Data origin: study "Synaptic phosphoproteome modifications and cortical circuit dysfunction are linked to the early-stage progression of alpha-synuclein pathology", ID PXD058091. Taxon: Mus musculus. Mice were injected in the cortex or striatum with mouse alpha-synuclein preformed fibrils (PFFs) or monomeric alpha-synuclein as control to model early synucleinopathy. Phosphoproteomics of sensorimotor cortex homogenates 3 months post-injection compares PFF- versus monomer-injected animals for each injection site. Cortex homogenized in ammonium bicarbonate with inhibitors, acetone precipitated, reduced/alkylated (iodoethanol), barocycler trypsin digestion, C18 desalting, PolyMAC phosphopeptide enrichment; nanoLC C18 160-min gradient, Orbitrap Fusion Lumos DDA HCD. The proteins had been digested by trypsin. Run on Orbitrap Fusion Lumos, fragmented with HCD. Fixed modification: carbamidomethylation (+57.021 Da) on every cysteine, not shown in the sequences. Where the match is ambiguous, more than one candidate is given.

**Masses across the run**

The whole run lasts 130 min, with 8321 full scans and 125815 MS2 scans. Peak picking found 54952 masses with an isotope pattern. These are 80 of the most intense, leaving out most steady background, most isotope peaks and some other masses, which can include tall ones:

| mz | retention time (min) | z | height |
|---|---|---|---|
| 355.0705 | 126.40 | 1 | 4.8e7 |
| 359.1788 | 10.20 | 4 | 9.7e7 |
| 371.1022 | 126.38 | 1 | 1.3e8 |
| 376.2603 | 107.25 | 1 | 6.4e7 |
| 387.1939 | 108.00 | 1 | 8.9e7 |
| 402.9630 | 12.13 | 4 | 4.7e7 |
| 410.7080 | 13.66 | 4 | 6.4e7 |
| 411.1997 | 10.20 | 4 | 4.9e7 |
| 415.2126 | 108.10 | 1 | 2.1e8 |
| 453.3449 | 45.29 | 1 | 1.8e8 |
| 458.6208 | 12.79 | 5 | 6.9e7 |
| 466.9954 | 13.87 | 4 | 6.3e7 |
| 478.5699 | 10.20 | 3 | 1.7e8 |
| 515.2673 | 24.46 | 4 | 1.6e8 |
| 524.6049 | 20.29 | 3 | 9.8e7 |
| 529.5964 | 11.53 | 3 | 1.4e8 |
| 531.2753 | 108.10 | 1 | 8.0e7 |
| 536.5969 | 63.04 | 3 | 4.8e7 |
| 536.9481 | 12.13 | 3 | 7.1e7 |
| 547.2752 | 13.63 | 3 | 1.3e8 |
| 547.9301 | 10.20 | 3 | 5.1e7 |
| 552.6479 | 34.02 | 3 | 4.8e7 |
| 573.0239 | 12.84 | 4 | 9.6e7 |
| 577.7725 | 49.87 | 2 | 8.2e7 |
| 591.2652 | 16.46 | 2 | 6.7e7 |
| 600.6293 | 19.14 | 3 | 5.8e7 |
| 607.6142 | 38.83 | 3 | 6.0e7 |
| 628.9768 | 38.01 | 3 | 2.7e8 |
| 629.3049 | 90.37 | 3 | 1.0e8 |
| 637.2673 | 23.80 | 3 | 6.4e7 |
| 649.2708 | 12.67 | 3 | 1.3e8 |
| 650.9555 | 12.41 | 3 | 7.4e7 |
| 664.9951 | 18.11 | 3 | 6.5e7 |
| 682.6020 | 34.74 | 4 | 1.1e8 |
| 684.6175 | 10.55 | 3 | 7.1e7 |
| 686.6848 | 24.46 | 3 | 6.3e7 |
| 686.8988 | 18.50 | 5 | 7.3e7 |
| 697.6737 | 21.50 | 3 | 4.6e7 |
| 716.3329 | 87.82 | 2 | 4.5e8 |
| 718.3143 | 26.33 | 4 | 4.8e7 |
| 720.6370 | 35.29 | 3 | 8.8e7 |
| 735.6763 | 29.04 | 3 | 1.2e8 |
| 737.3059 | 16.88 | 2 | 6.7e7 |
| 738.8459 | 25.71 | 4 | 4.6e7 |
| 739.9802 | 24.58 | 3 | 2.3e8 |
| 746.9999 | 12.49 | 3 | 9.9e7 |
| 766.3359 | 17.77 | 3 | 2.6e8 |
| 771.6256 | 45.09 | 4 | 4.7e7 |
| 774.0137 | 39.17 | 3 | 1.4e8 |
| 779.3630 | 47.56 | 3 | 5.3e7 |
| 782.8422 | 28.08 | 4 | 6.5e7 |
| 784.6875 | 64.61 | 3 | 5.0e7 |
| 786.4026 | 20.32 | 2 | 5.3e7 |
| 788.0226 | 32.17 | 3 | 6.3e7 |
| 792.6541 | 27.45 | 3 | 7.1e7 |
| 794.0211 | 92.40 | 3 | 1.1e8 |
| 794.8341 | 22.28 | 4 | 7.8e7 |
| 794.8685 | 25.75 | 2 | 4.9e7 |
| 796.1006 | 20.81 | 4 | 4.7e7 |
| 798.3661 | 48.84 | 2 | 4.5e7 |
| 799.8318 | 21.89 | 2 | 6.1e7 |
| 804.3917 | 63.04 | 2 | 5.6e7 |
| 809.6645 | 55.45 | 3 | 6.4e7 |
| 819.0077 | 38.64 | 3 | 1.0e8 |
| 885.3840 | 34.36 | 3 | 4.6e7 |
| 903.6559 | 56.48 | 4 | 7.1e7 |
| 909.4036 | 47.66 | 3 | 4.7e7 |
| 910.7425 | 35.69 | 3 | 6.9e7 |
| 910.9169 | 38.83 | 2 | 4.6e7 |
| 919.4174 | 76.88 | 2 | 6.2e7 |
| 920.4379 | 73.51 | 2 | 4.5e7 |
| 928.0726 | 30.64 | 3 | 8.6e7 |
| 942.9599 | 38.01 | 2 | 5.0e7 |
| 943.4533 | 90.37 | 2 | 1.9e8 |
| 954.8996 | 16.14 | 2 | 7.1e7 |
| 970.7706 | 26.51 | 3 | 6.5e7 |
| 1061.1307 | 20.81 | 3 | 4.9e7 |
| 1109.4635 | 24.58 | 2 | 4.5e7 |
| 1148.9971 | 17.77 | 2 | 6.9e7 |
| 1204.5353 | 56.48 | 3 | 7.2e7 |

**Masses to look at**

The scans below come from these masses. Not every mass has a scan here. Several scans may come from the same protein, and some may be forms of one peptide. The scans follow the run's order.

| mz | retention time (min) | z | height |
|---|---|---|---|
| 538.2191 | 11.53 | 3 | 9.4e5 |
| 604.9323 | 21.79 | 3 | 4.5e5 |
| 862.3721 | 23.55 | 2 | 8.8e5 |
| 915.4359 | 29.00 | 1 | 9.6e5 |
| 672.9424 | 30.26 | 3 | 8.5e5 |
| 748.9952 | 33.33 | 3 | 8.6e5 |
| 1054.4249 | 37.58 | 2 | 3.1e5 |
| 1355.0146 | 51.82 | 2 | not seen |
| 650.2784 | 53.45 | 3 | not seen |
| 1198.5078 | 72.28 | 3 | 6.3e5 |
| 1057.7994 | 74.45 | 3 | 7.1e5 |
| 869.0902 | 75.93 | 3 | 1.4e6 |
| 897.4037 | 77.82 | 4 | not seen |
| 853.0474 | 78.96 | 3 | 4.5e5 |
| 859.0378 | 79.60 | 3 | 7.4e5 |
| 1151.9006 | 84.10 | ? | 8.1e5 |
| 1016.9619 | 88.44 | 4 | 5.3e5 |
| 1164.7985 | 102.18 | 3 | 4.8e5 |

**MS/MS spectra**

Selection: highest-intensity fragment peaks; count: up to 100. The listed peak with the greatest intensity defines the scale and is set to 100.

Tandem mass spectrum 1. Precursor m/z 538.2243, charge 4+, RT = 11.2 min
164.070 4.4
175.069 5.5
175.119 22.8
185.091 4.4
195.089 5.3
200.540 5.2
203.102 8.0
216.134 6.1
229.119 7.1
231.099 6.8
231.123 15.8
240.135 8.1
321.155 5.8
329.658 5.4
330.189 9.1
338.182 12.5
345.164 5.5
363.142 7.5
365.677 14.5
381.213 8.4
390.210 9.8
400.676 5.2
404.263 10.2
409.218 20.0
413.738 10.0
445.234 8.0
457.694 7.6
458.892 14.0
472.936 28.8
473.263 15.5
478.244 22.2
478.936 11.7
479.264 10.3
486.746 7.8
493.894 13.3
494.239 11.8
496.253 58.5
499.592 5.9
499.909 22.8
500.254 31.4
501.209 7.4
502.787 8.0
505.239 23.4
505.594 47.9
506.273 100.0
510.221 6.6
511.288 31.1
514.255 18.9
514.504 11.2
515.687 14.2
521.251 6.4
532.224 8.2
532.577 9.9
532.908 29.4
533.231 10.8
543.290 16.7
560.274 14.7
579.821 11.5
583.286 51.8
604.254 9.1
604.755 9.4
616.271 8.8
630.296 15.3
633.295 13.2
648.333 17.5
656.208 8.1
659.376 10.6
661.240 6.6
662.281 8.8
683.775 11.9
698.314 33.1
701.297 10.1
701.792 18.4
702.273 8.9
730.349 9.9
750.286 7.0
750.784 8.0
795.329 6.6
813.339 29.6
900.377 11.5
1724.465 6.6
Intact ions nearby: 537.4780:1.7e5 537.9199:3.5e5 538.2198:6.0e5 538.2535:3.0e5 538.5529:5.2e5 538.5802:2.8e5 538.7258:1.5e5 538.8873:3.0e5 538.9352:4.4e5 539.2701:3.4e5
Ranked matches:
- SSHCDS(ph)PPRSQTPQDTNR (0.65)
- SSHCDSPPRSQT(ph)PQDTNR (0.10)
- SS(ph)HCDSPPRSQTPQDTNR (0.05)
- S(ph)SHCDSPPRSQTPQDTNR (0.05)
Positional isomers that this scan does not fully resolve.
Peak labels for the leading candidate: 175.069 b2, 175.119 y1, 365.677 y6^2, 390.210 y3, 505.239 y4, 616.271 y5-NH3, 633.295 y5, 656.208 b6-H3PO4, 730.349 y6, 750.286 b13-H2O^2, 750.784 b13-NH3^2

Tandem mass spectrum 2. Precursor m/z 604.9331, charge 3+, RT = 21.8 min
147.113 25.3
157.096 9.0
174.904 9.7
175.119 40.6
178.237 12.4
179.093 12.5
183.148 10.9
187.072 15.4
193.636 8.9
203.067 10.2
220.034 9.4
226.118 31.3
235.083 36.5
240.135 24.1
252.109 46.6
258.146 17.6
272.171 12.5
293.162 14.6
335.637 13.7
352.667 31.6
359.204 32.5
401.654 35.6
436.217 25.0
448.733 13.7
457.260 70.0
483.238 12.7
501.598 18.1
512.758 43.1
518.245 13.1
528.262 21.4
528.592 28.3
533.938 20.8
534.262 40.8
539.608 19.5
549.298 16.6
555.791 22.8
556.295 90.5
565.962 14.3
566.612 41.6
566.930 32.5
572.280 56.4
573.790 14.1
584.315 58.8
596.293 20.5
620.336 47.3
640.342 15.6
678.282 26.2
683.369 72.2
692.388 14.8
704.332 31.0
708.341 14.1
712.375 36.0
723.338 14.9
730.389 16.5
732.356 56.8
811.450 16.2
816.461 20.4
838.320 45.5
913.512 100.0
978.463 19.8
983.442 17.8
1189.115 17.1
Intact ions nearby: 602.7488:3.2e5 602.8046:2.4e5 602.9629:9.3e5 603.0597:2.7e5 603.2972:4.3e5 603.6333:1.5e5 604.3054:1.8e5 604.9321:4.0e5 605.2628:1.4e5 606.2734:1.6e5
Ranked matches:
- NHS(ph)GS(ph)RTPPVALSSSR (0.45)
- NHS(ph)GSRT(ph)PPVALSSSR (0.35)
- NHSGS(ph)RT(ph)PPVALSSSR (0.10)
Positional isomers that this scan does not fully resolve.
Peak labels for the leading candidate: 175.119 y1, 235.083 b2-NH3, 252.109 b2, 401.654 b7-H3PO4^2, 436.217 y4, 457.260 y9^2, 549.298 y5, 620.336 y6, 732.356 y14-H3PO4^2, 816.461 y8, 913.512 y9

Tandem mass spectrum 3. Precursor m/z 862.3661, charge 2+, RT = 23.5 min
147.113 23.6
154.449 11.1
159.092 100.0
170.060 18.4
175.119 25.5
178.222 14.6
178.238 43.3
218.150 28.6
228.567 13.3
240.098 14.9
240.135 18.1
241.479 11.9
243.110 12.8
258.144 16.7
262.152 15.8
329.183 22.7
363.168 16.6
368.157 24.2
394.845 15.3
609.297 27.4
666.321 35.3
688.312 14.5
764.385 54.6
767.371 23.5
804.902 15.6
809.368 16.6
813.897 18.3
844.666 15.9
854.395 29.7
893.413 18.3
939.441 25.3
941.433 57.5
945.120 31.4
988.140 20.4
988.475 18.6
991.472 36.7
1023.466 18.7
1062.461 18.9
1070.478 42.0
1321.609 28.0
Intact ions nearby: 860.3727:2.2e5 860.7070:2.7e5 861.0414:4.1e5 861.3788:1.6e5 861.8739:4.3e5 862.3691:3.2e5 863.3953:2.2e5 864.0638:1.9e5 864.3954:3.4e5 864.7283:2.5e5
Ranked matches:
- ASQS(ph)SLESSTGPSYSR (0.70)
- ASQSS(ph)LESSTGPSYSR (0.20)
- AS(ph)QSSLESSTGPSYSR (0.10)
Positional isomers that this scan does not fully resolve.
Peak labels for the leading candidate: 175.119 y1, 262.152 y2, 609.297 y5, 666.321 y6, 767.371 y7, 854.395 y8, 941.433 y9, 1070.478 y10

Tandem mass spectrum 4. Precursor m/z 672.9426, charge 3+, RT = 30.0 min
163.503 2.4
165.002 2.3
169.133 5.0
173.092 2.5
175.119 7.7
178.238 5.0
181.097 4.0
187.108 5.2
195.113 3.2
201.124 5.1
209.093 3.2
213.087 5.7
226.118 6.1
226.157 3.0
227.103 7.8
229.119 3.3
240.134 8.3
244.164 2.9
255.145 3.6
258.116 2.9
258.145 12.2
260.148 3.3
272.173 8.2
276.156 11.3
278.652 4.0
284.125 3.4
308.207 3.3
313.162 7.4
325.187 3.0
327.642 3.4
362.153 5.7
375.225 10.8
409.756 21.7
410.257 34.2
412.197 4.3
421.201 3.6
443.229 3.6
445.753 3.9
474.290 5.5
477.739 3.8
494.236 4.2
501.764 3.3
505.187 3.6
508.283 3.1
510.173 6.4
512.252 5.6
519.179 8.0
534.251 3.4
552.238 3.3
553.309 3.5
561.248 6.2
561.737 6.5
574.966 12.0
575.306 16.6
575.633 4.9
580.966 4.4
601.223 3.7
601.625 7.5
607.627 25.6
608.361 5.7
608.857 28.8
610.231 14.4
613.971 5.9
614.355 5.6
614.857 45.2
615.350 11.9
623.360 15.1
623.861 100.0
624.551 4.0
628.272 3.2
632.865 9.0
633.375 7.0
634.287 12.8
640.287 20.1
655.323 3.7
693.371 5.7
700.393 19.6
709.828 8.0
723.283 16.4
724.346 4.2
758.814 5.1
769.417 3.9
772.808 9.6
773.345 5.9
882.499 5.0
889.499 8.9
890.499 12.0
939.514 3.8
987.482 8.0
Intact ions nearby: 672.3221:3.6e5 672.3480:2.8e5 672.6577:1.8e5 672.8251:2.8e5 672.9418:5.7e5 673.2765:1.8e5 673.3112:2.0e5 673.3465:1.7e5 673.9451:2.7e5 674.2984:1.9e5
Ranked matches:
- S(ph)SRRSS(ph)SELS(ph)PEVVEK (0.20)
- SS(ph)RRSS(ph)SELS(ph)PEVVEK (0.20)
- S(ph)SRRSSS(ph)ELS(ph)PEVVEK (0.15)
- SS(ph)RRSSS(ph)ELS(ph)PEVVEK (0.15)
Positional isomers that this scan does not fully resolve.
Peak labels for the leading candidate: 258.145 y2-H2O, 276.156 y2, 278.652 b5-H3PO4^2, 284.125 b4^2, 313.162 b3-H3PO4, 327.642 b5^2, 362.153 b6-H3PO4^2, 375.225 y3, 474.290 y4, 510.173 b8-H2O^2, 519.179 b8^2, 610.231 b10-H3PO4^2, 640.287 p-H3PO4^3, 700.393 y6, 769.417 y7-H3PO4, 772.808 b13-H3PO4^2, 882.499 y8-H3PO4

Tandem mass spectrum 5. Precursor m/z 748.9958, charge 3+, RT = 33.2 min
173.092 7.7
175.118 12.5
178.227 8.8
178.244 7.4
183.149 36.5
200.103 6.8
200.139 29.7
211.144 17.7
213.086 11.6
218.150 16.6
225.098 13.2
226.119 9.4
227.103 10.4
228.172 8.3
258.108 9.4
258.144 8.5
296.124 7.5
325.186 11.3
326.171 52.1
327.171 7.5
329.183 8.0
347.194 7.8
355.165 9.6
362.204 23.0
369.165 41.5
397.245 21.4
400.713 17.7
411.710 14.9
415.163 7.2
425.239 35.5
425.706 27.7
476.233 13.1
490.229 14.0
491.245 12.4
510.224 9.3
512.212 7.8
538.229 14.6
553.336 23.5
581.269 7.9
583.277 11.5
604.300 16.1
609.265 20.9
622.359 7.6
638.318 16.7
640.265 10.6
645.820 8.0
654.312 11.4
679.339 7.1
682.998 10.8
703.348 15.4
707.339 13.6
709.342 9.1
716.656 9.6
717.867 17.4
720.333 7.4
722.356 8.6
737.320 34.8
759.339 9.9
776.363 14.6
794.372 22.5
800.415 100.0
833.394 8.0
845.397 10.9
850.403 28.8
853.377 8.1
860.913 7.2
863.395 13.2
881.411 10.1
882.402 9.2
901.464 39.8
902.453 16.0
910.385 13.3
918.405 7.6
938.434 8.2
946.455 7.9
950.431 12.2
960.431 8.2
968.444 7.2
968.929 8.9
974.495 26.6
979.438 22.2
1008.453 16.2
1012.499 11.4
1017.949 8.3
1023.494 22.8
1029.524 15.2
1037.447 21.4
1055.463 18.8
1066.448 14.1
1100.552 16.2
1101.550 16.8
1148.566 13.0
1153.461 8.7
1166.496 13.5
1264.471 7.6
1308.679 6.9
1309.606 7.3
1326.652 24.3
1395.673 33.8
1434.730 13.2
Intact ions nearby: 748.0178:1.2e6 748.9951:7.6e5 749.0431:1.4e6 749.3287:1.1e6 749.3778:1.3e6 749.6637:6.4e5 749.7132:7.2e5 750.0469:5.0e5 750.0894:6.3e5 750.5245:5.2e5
Ranked matches:
- IPDSTHAQLESSSSS(ph)FESQK (0.70)
- IPDSTHAQLESSSS(ph)SFESQK (0.20)
- IPDSTHAQLESSS(ph)SSFESQK (0.05)
Positional isomers that this scan does not fully resolve.
Peak labels for the leading candidate: 173.092 y3-NH3^2, 183.149 a2, 211.144 b2, 258.144 y2-NH3, 326.171 b3, 362.204 y3, 425.706 b8^2, 491.245 y4, 538.229 internal-PDSTH, 609.265 internal-PDSTHA, 638.318 y5, 707.339 y6-H3PO4, 722.356 b7, 794.372 y7-H3PO4, 833.394 b8-NH3, 850.403 b8, 881.411 y8-H3PO4, 946.455 b9-NH3, 968.444 y9-H3PO4, 968.929 y18-H3PO4^2, 1055.463 y10-H3PO4, 1066.448 y19^2, 1153.461 y10, 1264.471 y11-H2O

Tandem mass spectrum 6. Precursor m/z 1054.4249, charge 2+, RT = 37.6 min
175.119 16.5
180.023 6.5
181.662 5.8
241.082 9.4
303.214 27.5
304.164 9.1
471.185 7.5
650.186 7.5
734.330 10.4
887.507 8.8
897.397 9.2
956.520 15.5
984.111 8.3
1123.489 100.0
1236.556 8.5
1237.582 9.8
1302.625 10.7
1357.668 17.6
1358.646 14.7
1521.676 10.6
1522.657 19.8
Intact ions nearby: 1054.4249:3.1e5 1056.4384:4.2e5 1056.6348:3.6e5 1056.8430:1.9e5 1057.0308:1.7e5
Ranked matches:
- SSGQES(ph)ESIPEYTAEEER (0.35)
- SSGQESES(ph)IPEYTAEEER (0.25)
- S(ph)SGQESESIPEYTAEEER (0.15)
- SS(ph)GQESESIPEYTAEEER (0.15)
Positional isomers that this scan does not fully resolve.
Peak labels for the leading candidate: 175.119 y1, 304.164 y2, 471.185 b5-H2O, 734.330 y6, 897.397 y7, 1123.489 y9, 1236.556 y10, 1521.676 y13-H3PO4

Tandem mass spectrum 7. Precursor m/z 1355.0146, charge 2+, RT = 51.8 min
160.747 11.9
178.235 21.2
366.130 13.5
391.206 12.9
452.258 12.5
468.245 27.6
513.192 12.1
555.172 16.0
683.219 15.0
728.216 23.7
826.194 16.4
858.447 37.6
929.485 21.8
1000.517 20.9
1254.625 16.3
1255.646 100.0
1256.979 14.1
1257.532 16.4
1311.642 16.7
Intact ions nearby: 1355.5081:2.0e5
Ranked matches:
- (ac)-MDS(ph)DS(ph)GEQSEGEPGTAAGPHVFSSK (0.60)
- (ac)-MDSDS(ph)GEQS(ph)EGEPGTAAGPHVFSSK (0.15)
- (ac)-MDS(ph)DSGEQS(ph)EGEPGTAAGPHVFSSK (0.15)
Positional isomers that this scan does not fully resolve.
Peak labels for the leading candidate: 391.206 internal-GPHV, 468.245 y4, 826.194 b7-H3PO4, 858.447 y8, 929.485 y9, 1000.517 y10, 1255.646 y13

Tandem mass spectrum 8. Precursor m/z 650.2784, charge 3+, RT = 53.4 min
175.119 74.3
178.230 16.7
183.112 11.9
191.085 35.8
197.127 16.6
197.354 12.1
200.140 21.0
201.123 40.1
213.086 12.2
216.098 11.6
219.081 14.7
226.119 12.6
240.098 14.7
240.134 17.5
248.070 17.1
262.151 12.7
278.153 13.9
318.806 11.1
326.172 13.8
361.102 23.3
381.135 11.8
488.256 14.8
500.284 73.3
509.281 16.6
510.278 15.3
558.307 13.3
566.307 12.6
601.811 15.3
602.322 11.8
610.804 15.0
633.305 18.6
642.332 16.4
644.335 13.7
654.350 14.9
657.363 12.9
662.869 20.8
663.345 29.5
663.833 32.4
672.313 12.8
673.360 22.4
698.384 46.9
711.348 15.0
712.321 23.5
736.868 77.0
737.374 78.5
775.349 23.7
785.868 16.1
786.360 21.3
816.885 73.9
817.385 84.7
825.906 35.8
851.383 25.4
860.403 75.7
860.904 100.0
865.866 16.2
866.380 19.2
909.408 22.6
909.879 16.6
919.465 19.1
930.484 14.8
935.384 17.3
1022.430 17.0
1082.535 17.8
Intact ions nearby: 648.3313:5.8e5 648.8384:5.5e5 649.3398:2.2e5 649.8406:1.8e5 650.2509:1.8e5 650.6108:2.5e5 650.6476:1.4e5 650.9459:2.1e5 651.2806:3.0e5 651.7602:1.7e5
Ranked matches:
- MSCFSRPSMS(ph)PTPLDR (0.80)
- MSCFSRPS(ph)MSPTPLDR (0.15)
Positional isomers that this scan does not fully resolve.
Peak labels for the leading candidate: 175.119 y1, 191.085 a2, 219.081 b2, 326.172 internal-PLD, 361.102 b3-H2O, 500.284 y4, 663.345 y12-H3PO4^2, 698.384 y6, 712.321 y12^2, 736.868 y13-H3PO4^2, 737.374 y13-H3PO4^2 iso1, 785.868 y13^2, 816.885 y14-H3PO4^2, 817.385 y14-H3PO4^2 iso1, 860.403 y15-H3PO4^2, 860.904 y15-H3PO4^2 iso1, 865.866 y14^2, 866.380 b7, 935.384 b8-H2O, 1082.535 y10-H3PO4

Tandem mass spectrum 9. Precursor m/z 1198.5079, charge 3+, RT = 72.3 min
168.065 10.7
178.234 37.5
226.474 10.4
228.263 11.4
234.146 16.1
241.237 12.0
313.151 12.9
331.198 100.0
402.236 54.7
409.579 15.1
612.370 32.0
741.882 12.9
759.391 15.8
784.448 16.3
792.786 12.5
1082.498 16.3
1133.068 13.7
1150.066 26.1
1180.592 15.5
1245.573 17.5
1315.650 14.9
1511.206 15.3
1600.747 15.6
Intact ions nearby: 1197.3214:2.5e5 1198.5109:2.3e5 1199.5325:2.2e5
Ranked matches:
- YMAENPTAGVVQEEEEDNLEYDS(ph)DGNPIAPSK as its M+2 isotope (0.60)
Peak labels: 234.146 y2, 313.151 internal-NPT, 331.198 y3, 402.236 y4, 612.370 y6, 1082.498 y11-H3PO4, 1245.573 y12-H3PO4

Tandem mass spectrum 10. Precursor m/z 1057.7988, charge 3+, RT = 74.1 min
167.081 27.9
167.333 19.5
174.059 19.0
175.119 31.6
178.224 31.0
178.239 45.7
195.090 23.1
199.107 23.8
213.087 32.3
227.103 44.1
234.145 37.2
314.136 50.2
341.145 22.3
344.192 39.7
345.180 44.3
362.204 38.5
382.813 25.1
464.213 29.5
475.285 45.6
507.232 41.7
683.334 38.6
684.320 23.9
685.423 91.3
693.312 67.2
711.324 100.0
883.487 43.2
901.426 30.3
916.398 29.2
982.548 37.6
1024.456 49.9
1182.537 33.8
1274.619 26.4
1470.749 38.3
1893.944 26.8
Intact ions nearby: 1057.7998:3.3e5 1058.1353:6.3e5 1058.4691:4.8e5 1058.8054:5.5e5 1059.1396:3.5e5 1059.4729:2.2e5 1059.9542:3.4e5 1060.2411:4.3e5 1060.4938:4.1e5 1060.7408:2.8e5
Ranked matches:
- GHTQTWPDTSS(ph)PEVMQTQVES(ph)PLLQSK (0.65)
- GHTQTWPDTS(ph)SPEVMQTQVES(ph)PLLQSK (0.20)
Positional isomers that this scan does not fully resolve.
Peak labels for the leading candidate: 195.090 b2, 199.107 internal-PE-CO, 213.087 internal-PD, 227.103 internal-PE, 234.145 y2, 314.136 internal-PDT, 344.192 y3-H2O, 345.180 y3-NH3, 362.204 y3, 475.285 y4, 507.232 b5-H2O, 685.423 y6, 693.312 b6-H2O, 711.324 b6, 883.487 y8-H3PO4, 982.548 y9-H3PO4, 1024.456 b9, 1470.749 y13-H3PO4

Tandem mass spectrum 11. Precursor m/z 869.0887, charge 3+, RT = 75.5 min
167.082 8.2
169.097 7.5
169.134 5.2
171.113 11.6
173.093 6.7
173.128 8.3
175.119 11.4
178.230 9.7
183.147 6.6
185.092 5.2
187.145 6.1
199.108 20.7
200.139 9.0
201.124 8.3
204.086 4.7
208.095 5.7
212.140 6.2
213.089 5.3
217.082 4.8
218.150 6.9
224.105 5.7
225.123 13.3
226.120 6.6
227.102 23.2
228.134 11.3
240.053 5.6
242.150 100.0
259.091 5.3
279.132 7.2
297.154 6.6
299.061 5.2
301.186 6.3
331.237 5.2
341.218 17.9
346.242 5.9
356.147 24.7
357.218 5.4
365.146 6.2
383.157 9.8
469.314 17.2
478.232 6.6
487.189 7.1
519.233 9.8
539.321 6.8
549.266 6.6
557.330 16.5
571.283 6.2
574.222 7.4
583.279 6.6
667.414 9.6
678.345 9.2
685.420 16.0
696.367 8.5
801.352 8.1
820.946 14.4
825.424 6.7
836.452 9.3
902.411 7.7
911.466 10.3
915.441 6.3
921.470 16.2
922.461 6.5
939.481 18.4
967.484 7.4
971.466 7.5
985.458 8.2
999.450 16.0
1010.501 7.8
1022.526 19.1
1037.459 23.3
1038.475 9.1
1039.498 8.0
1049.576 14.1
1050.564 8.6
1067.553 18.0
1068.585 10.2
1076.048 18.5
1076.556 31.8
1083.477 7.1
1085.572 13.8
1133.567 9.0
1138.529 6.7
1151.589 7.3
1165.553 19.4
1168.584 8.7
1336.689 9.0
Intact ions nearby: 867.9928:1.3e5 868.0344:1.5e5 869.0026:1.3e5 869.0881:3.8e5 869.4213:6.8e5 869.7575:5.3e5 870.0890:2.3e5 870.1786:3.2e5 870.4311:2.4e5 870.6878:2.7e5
Ranked matches:
- LQVPTPEEMSNLTPESS(ph)PELAKK (0.65)
- LQVPTPEEMSNLTPES(ph)SPELAKK (0.10)
- KLQVPTPEEMSNLTPES(ph)SPELAK (0.10)
Peak labels for the leading candidate: 225.123 b2-NH3, 242.150 b2, 341.218 b3, 346.242 y3, 356.147 internal-PEE, 487.189 internal-PEEM, 539.321 b5, 574.222 internal-PEEMS, 583.279 y10^2, 667.414 y6-H2O, 685.420 y6, 985.458 y17^2, 1067.553 y10-H3PO4, 1133.567 y21-H3PO4^2, 1165.553 y10

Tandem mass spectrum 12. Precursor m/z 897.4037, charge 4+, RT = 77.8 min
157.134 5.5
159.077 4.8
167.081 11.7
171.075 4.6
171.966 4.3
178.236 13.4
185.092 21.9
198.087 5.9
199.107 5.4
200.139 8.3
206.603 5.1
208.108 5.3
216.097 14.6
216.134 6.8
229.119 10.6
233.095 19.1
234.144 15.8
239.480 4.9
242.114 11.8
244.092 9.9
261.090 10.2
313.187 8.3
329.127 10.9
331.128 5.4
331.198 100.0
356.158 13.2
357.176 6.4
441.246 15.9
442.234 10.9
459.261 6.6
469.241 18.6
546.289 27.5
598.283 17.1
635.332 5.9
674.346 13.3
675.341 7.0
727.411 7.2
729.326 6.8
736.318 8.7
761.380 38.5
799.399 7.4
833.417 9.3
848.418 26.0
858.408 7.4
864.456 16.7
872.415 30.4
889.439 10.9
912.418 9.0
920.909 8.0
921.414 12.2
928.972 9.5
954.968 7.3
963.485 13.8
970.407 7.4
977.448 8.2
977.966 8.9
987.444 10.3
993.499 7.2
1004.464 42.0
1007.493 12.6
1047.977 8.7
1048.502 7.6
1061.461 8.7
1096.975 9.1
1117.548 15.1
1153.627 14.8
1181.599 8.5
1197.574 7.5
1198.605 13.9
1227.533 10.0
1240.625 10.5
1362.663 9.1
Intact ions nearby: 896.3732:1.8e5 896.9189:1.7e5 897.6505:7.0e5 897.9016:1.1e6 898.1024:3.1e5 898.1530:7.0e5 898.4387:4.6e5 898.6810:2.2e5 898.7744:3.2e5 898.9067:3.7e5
Ranked matches:
- EMPGSNIES(ph)S(ph)PEVEERPAVLSALDQSQSQPSK (0.50)
- EMPGSNIESS(ph)PEVEERPAVLS(ph)ALDQSQSQPSK (0.15)
- EMPGS(ph)NIESS(ph)PEVEERPAVLSALDQSQSQPSK (0.15)
Positional isomers that this scan does not fully resolve.
Peak labels for the leading candidate: 159.077 internal-SA, 167.081 internal-PS-H2O, 185.092 internal-PS, 198.087 internal-QS-H2O, 216.097 internal-QS, 216.134 y2-H2O, 229.119 internal-EV, 233.095 a2, 234.144 y2, 242.114 internal-PGS, 244.092 internal-DQ, 261.090 b2, 313.187 y3-H2O, 331.128 internal-DQS, 331.198 y3, 356.158 internal-PGSN, 357.176 internal-NIE, 441.246 y4-H2O, 442.234 y4-NH3, 459.261 y4, 469.241 internal-PGSNI, 546.289 y5, 598.283 internal-PGSNIE, 674.346 y6, 729.326 b7, 761.380 y7, 872.415 y8-NH3, 889.439 y8, 987.444 y9-NH3, 1004.464 y9, 1117.548 y10

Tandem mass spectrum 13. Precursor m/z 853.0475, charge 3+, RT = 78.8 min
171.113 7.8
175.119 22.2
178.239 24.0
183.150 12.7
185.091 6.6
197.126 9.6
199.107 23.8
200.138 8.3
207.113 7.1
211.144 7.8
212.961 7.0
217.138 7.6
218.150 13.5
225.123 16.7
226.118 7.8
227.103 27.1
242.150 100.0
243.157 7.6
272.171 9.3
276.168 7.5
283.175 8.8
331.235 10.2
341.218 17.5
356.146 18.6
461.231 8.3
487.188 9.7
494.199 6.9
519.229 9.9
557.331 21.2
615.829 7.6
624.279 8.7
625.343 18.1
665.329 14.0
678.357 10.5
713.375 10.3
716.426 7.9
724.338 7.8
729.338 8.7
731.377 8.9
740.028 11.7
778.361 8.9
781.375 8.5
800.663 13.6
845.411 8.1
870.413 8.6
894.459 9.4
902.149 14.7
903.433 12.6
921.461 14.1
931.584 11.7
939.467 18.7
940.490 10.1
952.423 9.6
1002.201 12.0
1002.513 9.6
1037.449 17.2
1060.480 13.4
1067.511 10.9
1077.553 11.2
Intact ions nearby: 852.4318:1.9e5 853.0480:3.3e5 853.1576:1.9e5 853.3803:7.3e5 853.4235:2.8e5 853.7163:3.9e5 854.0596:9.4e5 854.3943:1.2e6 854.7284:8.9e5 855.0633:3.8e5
Ranked matches:
- LQVPTPEEMSNLT(ph)PESS(ph)PELAK (0.60)
- LQVPTPEEMS(ph)NLTPESS(ph)PELAK (0.20)
- LQVPTPEEMSNLT(ph)PES(ph)SPELAK (0.05)
Positional isomers that this scan does not fully resolve.
Peak labels for the leading candidate: 200.138 y2-H2O, 218.150 y2, 225.123 b2-NH3, 242.150 b2, 331.235 y3, 341.218 b3, 356.146 internal-PEE, 487.188 internal-PEEM, 519.229 y9^2, 557.331 y5, 713.375 y7-H3PO4, 724.338 y6, 894.459 b8, 1037.449 y9

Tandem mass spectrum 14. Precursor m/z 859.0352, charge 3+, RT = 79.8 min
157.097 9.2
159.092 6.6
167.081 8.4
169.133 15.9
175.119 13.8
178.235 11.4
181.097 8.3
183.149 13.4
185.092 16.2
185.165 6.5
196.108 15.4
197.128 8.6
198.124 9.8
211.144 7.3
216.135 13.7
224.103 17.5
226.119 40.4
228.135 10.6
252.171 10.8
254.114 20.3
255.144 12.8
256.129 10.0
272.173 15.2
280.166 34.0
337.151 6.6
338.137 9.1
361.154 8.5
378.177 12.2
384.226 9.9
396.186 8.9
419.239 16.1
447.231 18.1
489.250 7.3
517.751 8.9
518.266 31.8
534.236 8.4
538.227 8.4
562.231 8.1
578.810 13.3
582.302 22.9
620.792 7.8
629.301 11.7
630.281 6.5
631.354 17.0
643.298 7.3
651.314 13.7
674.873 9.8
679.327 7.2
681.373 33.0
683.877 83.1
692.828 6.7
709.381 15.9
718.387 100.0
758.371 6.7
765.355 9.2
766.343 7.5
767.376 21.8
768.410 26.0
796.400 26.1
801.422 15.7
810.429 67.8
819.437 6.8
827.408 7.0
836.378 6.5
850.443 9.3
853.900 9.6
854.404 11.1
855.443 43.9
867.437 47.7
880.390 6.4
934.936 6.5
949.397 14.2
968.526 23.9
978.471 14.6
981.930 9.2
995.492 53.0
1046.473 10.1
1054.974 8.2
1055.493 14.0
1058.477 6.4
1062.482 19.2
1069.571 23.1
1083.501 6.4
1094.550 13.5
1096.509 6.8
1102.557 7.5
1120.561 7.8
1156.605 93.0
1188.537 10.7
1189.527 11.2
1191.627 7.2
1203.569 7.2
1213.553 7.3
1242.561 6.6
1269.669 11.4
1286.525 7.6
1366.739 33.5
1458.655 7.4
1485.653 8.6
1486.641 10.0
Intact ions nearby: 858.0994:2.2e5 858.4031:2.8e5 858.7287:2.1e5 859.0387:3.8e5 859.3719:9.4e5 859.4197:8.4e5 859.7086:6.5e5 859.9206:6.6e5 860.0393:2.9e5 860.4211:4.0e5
Ranked matches: unknown

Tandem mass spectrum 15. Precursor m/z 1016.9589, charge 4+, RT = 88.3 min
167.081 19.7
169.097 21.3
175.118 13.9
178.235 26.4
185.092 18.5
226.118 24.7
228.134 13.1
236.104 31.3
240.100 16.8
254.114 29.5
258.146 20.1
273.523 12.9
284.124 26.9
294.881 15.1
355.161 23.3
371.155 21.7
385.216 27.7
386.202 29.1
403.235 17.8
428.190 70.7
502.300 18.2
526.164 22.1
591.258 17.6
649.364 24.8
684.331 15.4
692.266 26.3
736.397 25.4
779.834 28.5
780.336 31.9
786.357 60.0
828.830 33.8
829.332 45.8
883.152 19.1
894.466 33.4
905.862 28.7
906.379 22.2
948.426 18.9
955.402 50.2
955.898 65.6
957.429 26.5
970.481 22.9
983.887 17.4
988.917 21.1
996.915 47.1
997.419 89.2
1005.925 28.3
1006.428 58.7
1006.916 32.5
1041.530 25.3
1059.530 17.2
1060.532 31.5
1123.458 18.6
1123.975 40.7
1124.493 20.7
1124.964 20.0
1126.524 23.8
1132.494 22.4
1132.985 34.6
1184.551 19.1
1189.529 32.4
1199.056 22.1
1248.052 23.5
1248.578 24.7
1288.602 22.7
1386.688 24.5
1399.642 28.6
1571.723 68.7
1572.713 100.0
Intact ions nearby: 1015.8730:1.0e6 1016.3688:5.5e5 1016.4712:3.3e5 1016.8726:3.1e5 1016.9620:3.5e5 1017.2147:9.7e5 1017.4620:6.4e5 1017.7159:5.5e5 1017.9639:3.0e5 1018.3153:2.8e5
Ranked matches:
- SRDS(ph)PTGSSGSFHLCPGVTPSSIVPGESCFSASFVQQK (0.65)
- S(ph)RDSPTGSSGSFHLCPGVTPSSIVPGESCFSASFVQQK (0.25)
Positional isomers that this scan does not fully resolve.
Peak labels for the leading candidate: 167.081 internal-PS-H2O, 185.092 internal-PS, 228.134 internal-VQ, 258.146 y2-NH3, 284.124 internal-PGE, 371.155 internal-PGES, 385.216 y3-H2O, 386.202 y3-NH3, 403.235 y3, 428.190 b4-H3PO4, 502.300 y4, 526.164 b4, 649.364 y5, 692.266 b13^2, 736.397 y6, 779.834 b15-H3PO4^2, 780.336 b15-H3PO4^2 iso1, 786.357 y14^2, 828.830 b15^2, 829.332 b15^2 iso1, 894.466 y8, 905.862 b17^2, 955.402 b18^2, 955.898 b18^2 iso1, 970.481 y18-H2O^2, 996.915 b19-H2O^2, 997.419 b19-NH3^2, 1005.925 b19^2, 1006.428 b19^2 iso1, 1041.530 y9, 1132.494 b22-H2O^2, 1132.985 b22-NH3^2, 1184.551 y10-NH3, 1189.529 b23-NH3^2, 1288.602 y11, 1399.642 y12-H2O, 1571.723 y14, 1572.713 y14 iso1

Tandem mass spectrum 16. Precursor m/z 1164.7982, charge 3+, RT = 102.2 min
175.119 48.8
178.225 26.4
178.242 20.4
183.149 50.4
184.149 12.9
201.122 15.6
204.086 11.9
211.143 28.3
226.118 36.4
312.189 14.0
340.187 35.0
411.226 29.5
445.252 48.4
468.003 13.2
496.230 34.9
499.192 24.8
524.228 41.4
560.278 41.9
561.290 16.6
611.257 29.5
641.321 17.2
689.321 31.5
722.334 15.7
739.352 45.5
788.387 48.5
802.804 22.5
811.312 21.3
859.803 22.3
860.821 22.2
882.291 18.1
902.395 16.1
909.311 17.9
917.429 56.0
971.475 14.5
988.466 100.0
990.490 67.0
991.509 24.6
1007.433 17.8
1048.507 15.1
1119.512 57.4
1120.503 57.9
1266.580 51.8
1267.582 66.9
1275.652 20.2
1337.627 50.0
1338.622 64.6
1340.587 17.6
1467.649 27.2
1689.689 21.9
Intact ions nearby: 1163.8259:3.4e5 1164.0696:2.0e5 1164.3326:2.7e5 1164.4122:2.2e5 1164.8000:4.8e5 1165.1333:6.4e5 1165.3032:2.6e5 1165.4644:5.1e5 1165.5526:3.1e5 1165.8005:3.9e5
Ranked matches:
- (pyro)-QQFHSKPADS(ph)DS(ph)DDDPLEAFMAEVEDQAAR (0.90)
Peak labels: 175.119 y1, 183.149 internal-PL-CO, 211.143 internal-PL, 340.187 internal-PLE, 411.226 internal-PLEA, 445.252 y4, 496.230 a4, 524.228 b4, 560.278 y5, 611.257 b5, 689.321 y6, 739.352 b6, 788.387 y7, 859.803 b15-H3PO4^2, 917.429 y8, 988.466 y9, 1119.512 y10, 1266.580 y11, 1267.582 y11 iso1, 1337.627 y12, 1338.622 y12 iso1

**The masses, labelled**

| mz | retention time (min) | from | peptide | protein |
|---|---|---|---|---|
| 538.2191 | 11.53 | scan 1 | SSHCDS(ph)PPRSQTPQDTNR (site uncertain) | Bnip3 |
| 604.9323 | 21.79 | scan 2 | NHS(ph)GS(ph)RTPPVALSSSR (site uncertain) | Srrm2 |
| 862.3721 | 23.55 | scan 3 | ASQS(ph)SLESSTGPSYSR (site uncertain) | Rims2 |
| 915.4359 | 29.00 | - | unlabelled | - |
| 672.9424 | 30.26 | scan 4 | S(ph)SRRSS(ph)SELS(ph)PEVVEK (only a guess) | Srrm2, if the peptide is right |
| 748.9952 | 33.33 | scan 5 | IPDSTHAQLESSSSS(ph)FESQK (site uncertain) | Rims2 |
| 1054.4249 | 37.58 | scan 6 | SSGQES(ph)ESIPEYTAEEER (site uncertain) | Prune2 |
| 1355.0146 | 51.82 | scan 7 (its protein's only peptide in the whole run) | (ac)-MDS(ph)DS(ph)GEQSEGEPGTAAGPHVFSSK (site uncertain) | Tnfaip8l3 (rests on one peptide) |
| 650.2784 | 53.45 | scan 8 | MSCFSRPSMS(ph)PTPLDR (site uncertain) | Srrm2 |
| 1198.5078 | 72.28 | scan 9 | YMAENPTAGVVQEEEEDNLEYDS(ph)DGNPIAPSK as its M+2 isotope (uncertain) | Ddx42, if the peptide is right |
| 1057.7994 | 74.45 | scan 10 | GHTQTWPDTSS(ph)PEVMQTQVES(ph)PLLQSK (site uncertain) | Srrm2 |
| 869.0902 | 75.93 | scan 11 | LQVPTPEEMSNLTPESS(ph)PELAKK (uncertain) | Brsk2, if the peptide is right |
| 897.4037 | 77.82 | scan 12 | EMPGSNIES(ph)S(ph)PEVEERPAVLSALDQSQSQPSK (only a guess) | Srrm2, if the peptide is right |
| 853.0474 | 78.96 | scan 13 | LQVPTPEEMSNLT(ph)PESS(ph)PELAK (site uncertain) | Brsk2 |
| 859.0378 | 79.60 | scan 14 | unlabelled | - |
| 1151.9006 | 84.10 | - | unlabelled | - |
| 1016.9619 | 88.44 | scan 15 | SRDS(ph)PTGSSGSFHLCPGVTPSSIVPGESCFSASFVQQK (site uncertain) | Srrm2 |
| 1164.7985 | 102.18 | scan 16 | (pyro)-QQFHSKPADS(ph)DS(ph)DDDPLEAFMAEVEDQAAR | Ddx42 |

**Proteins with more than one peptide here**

- Scans 2, 8, 10 and 15: 4 peptides of Serine/arginine repetitive matrix protein 2 (Srrm2, Q8BTI8). These scans cover residues 990-1054 and 2050-2081 of its 2703 residues. Scans 4 and 12 may belong here too.
- Scans 3 and 5: 2 peptides of Regulating synaptic membrane exocytosis protein 2 (Rims2, Q9EQZ7). These scans cover residues 771-790 and 1514-1529 of its 1530 residues.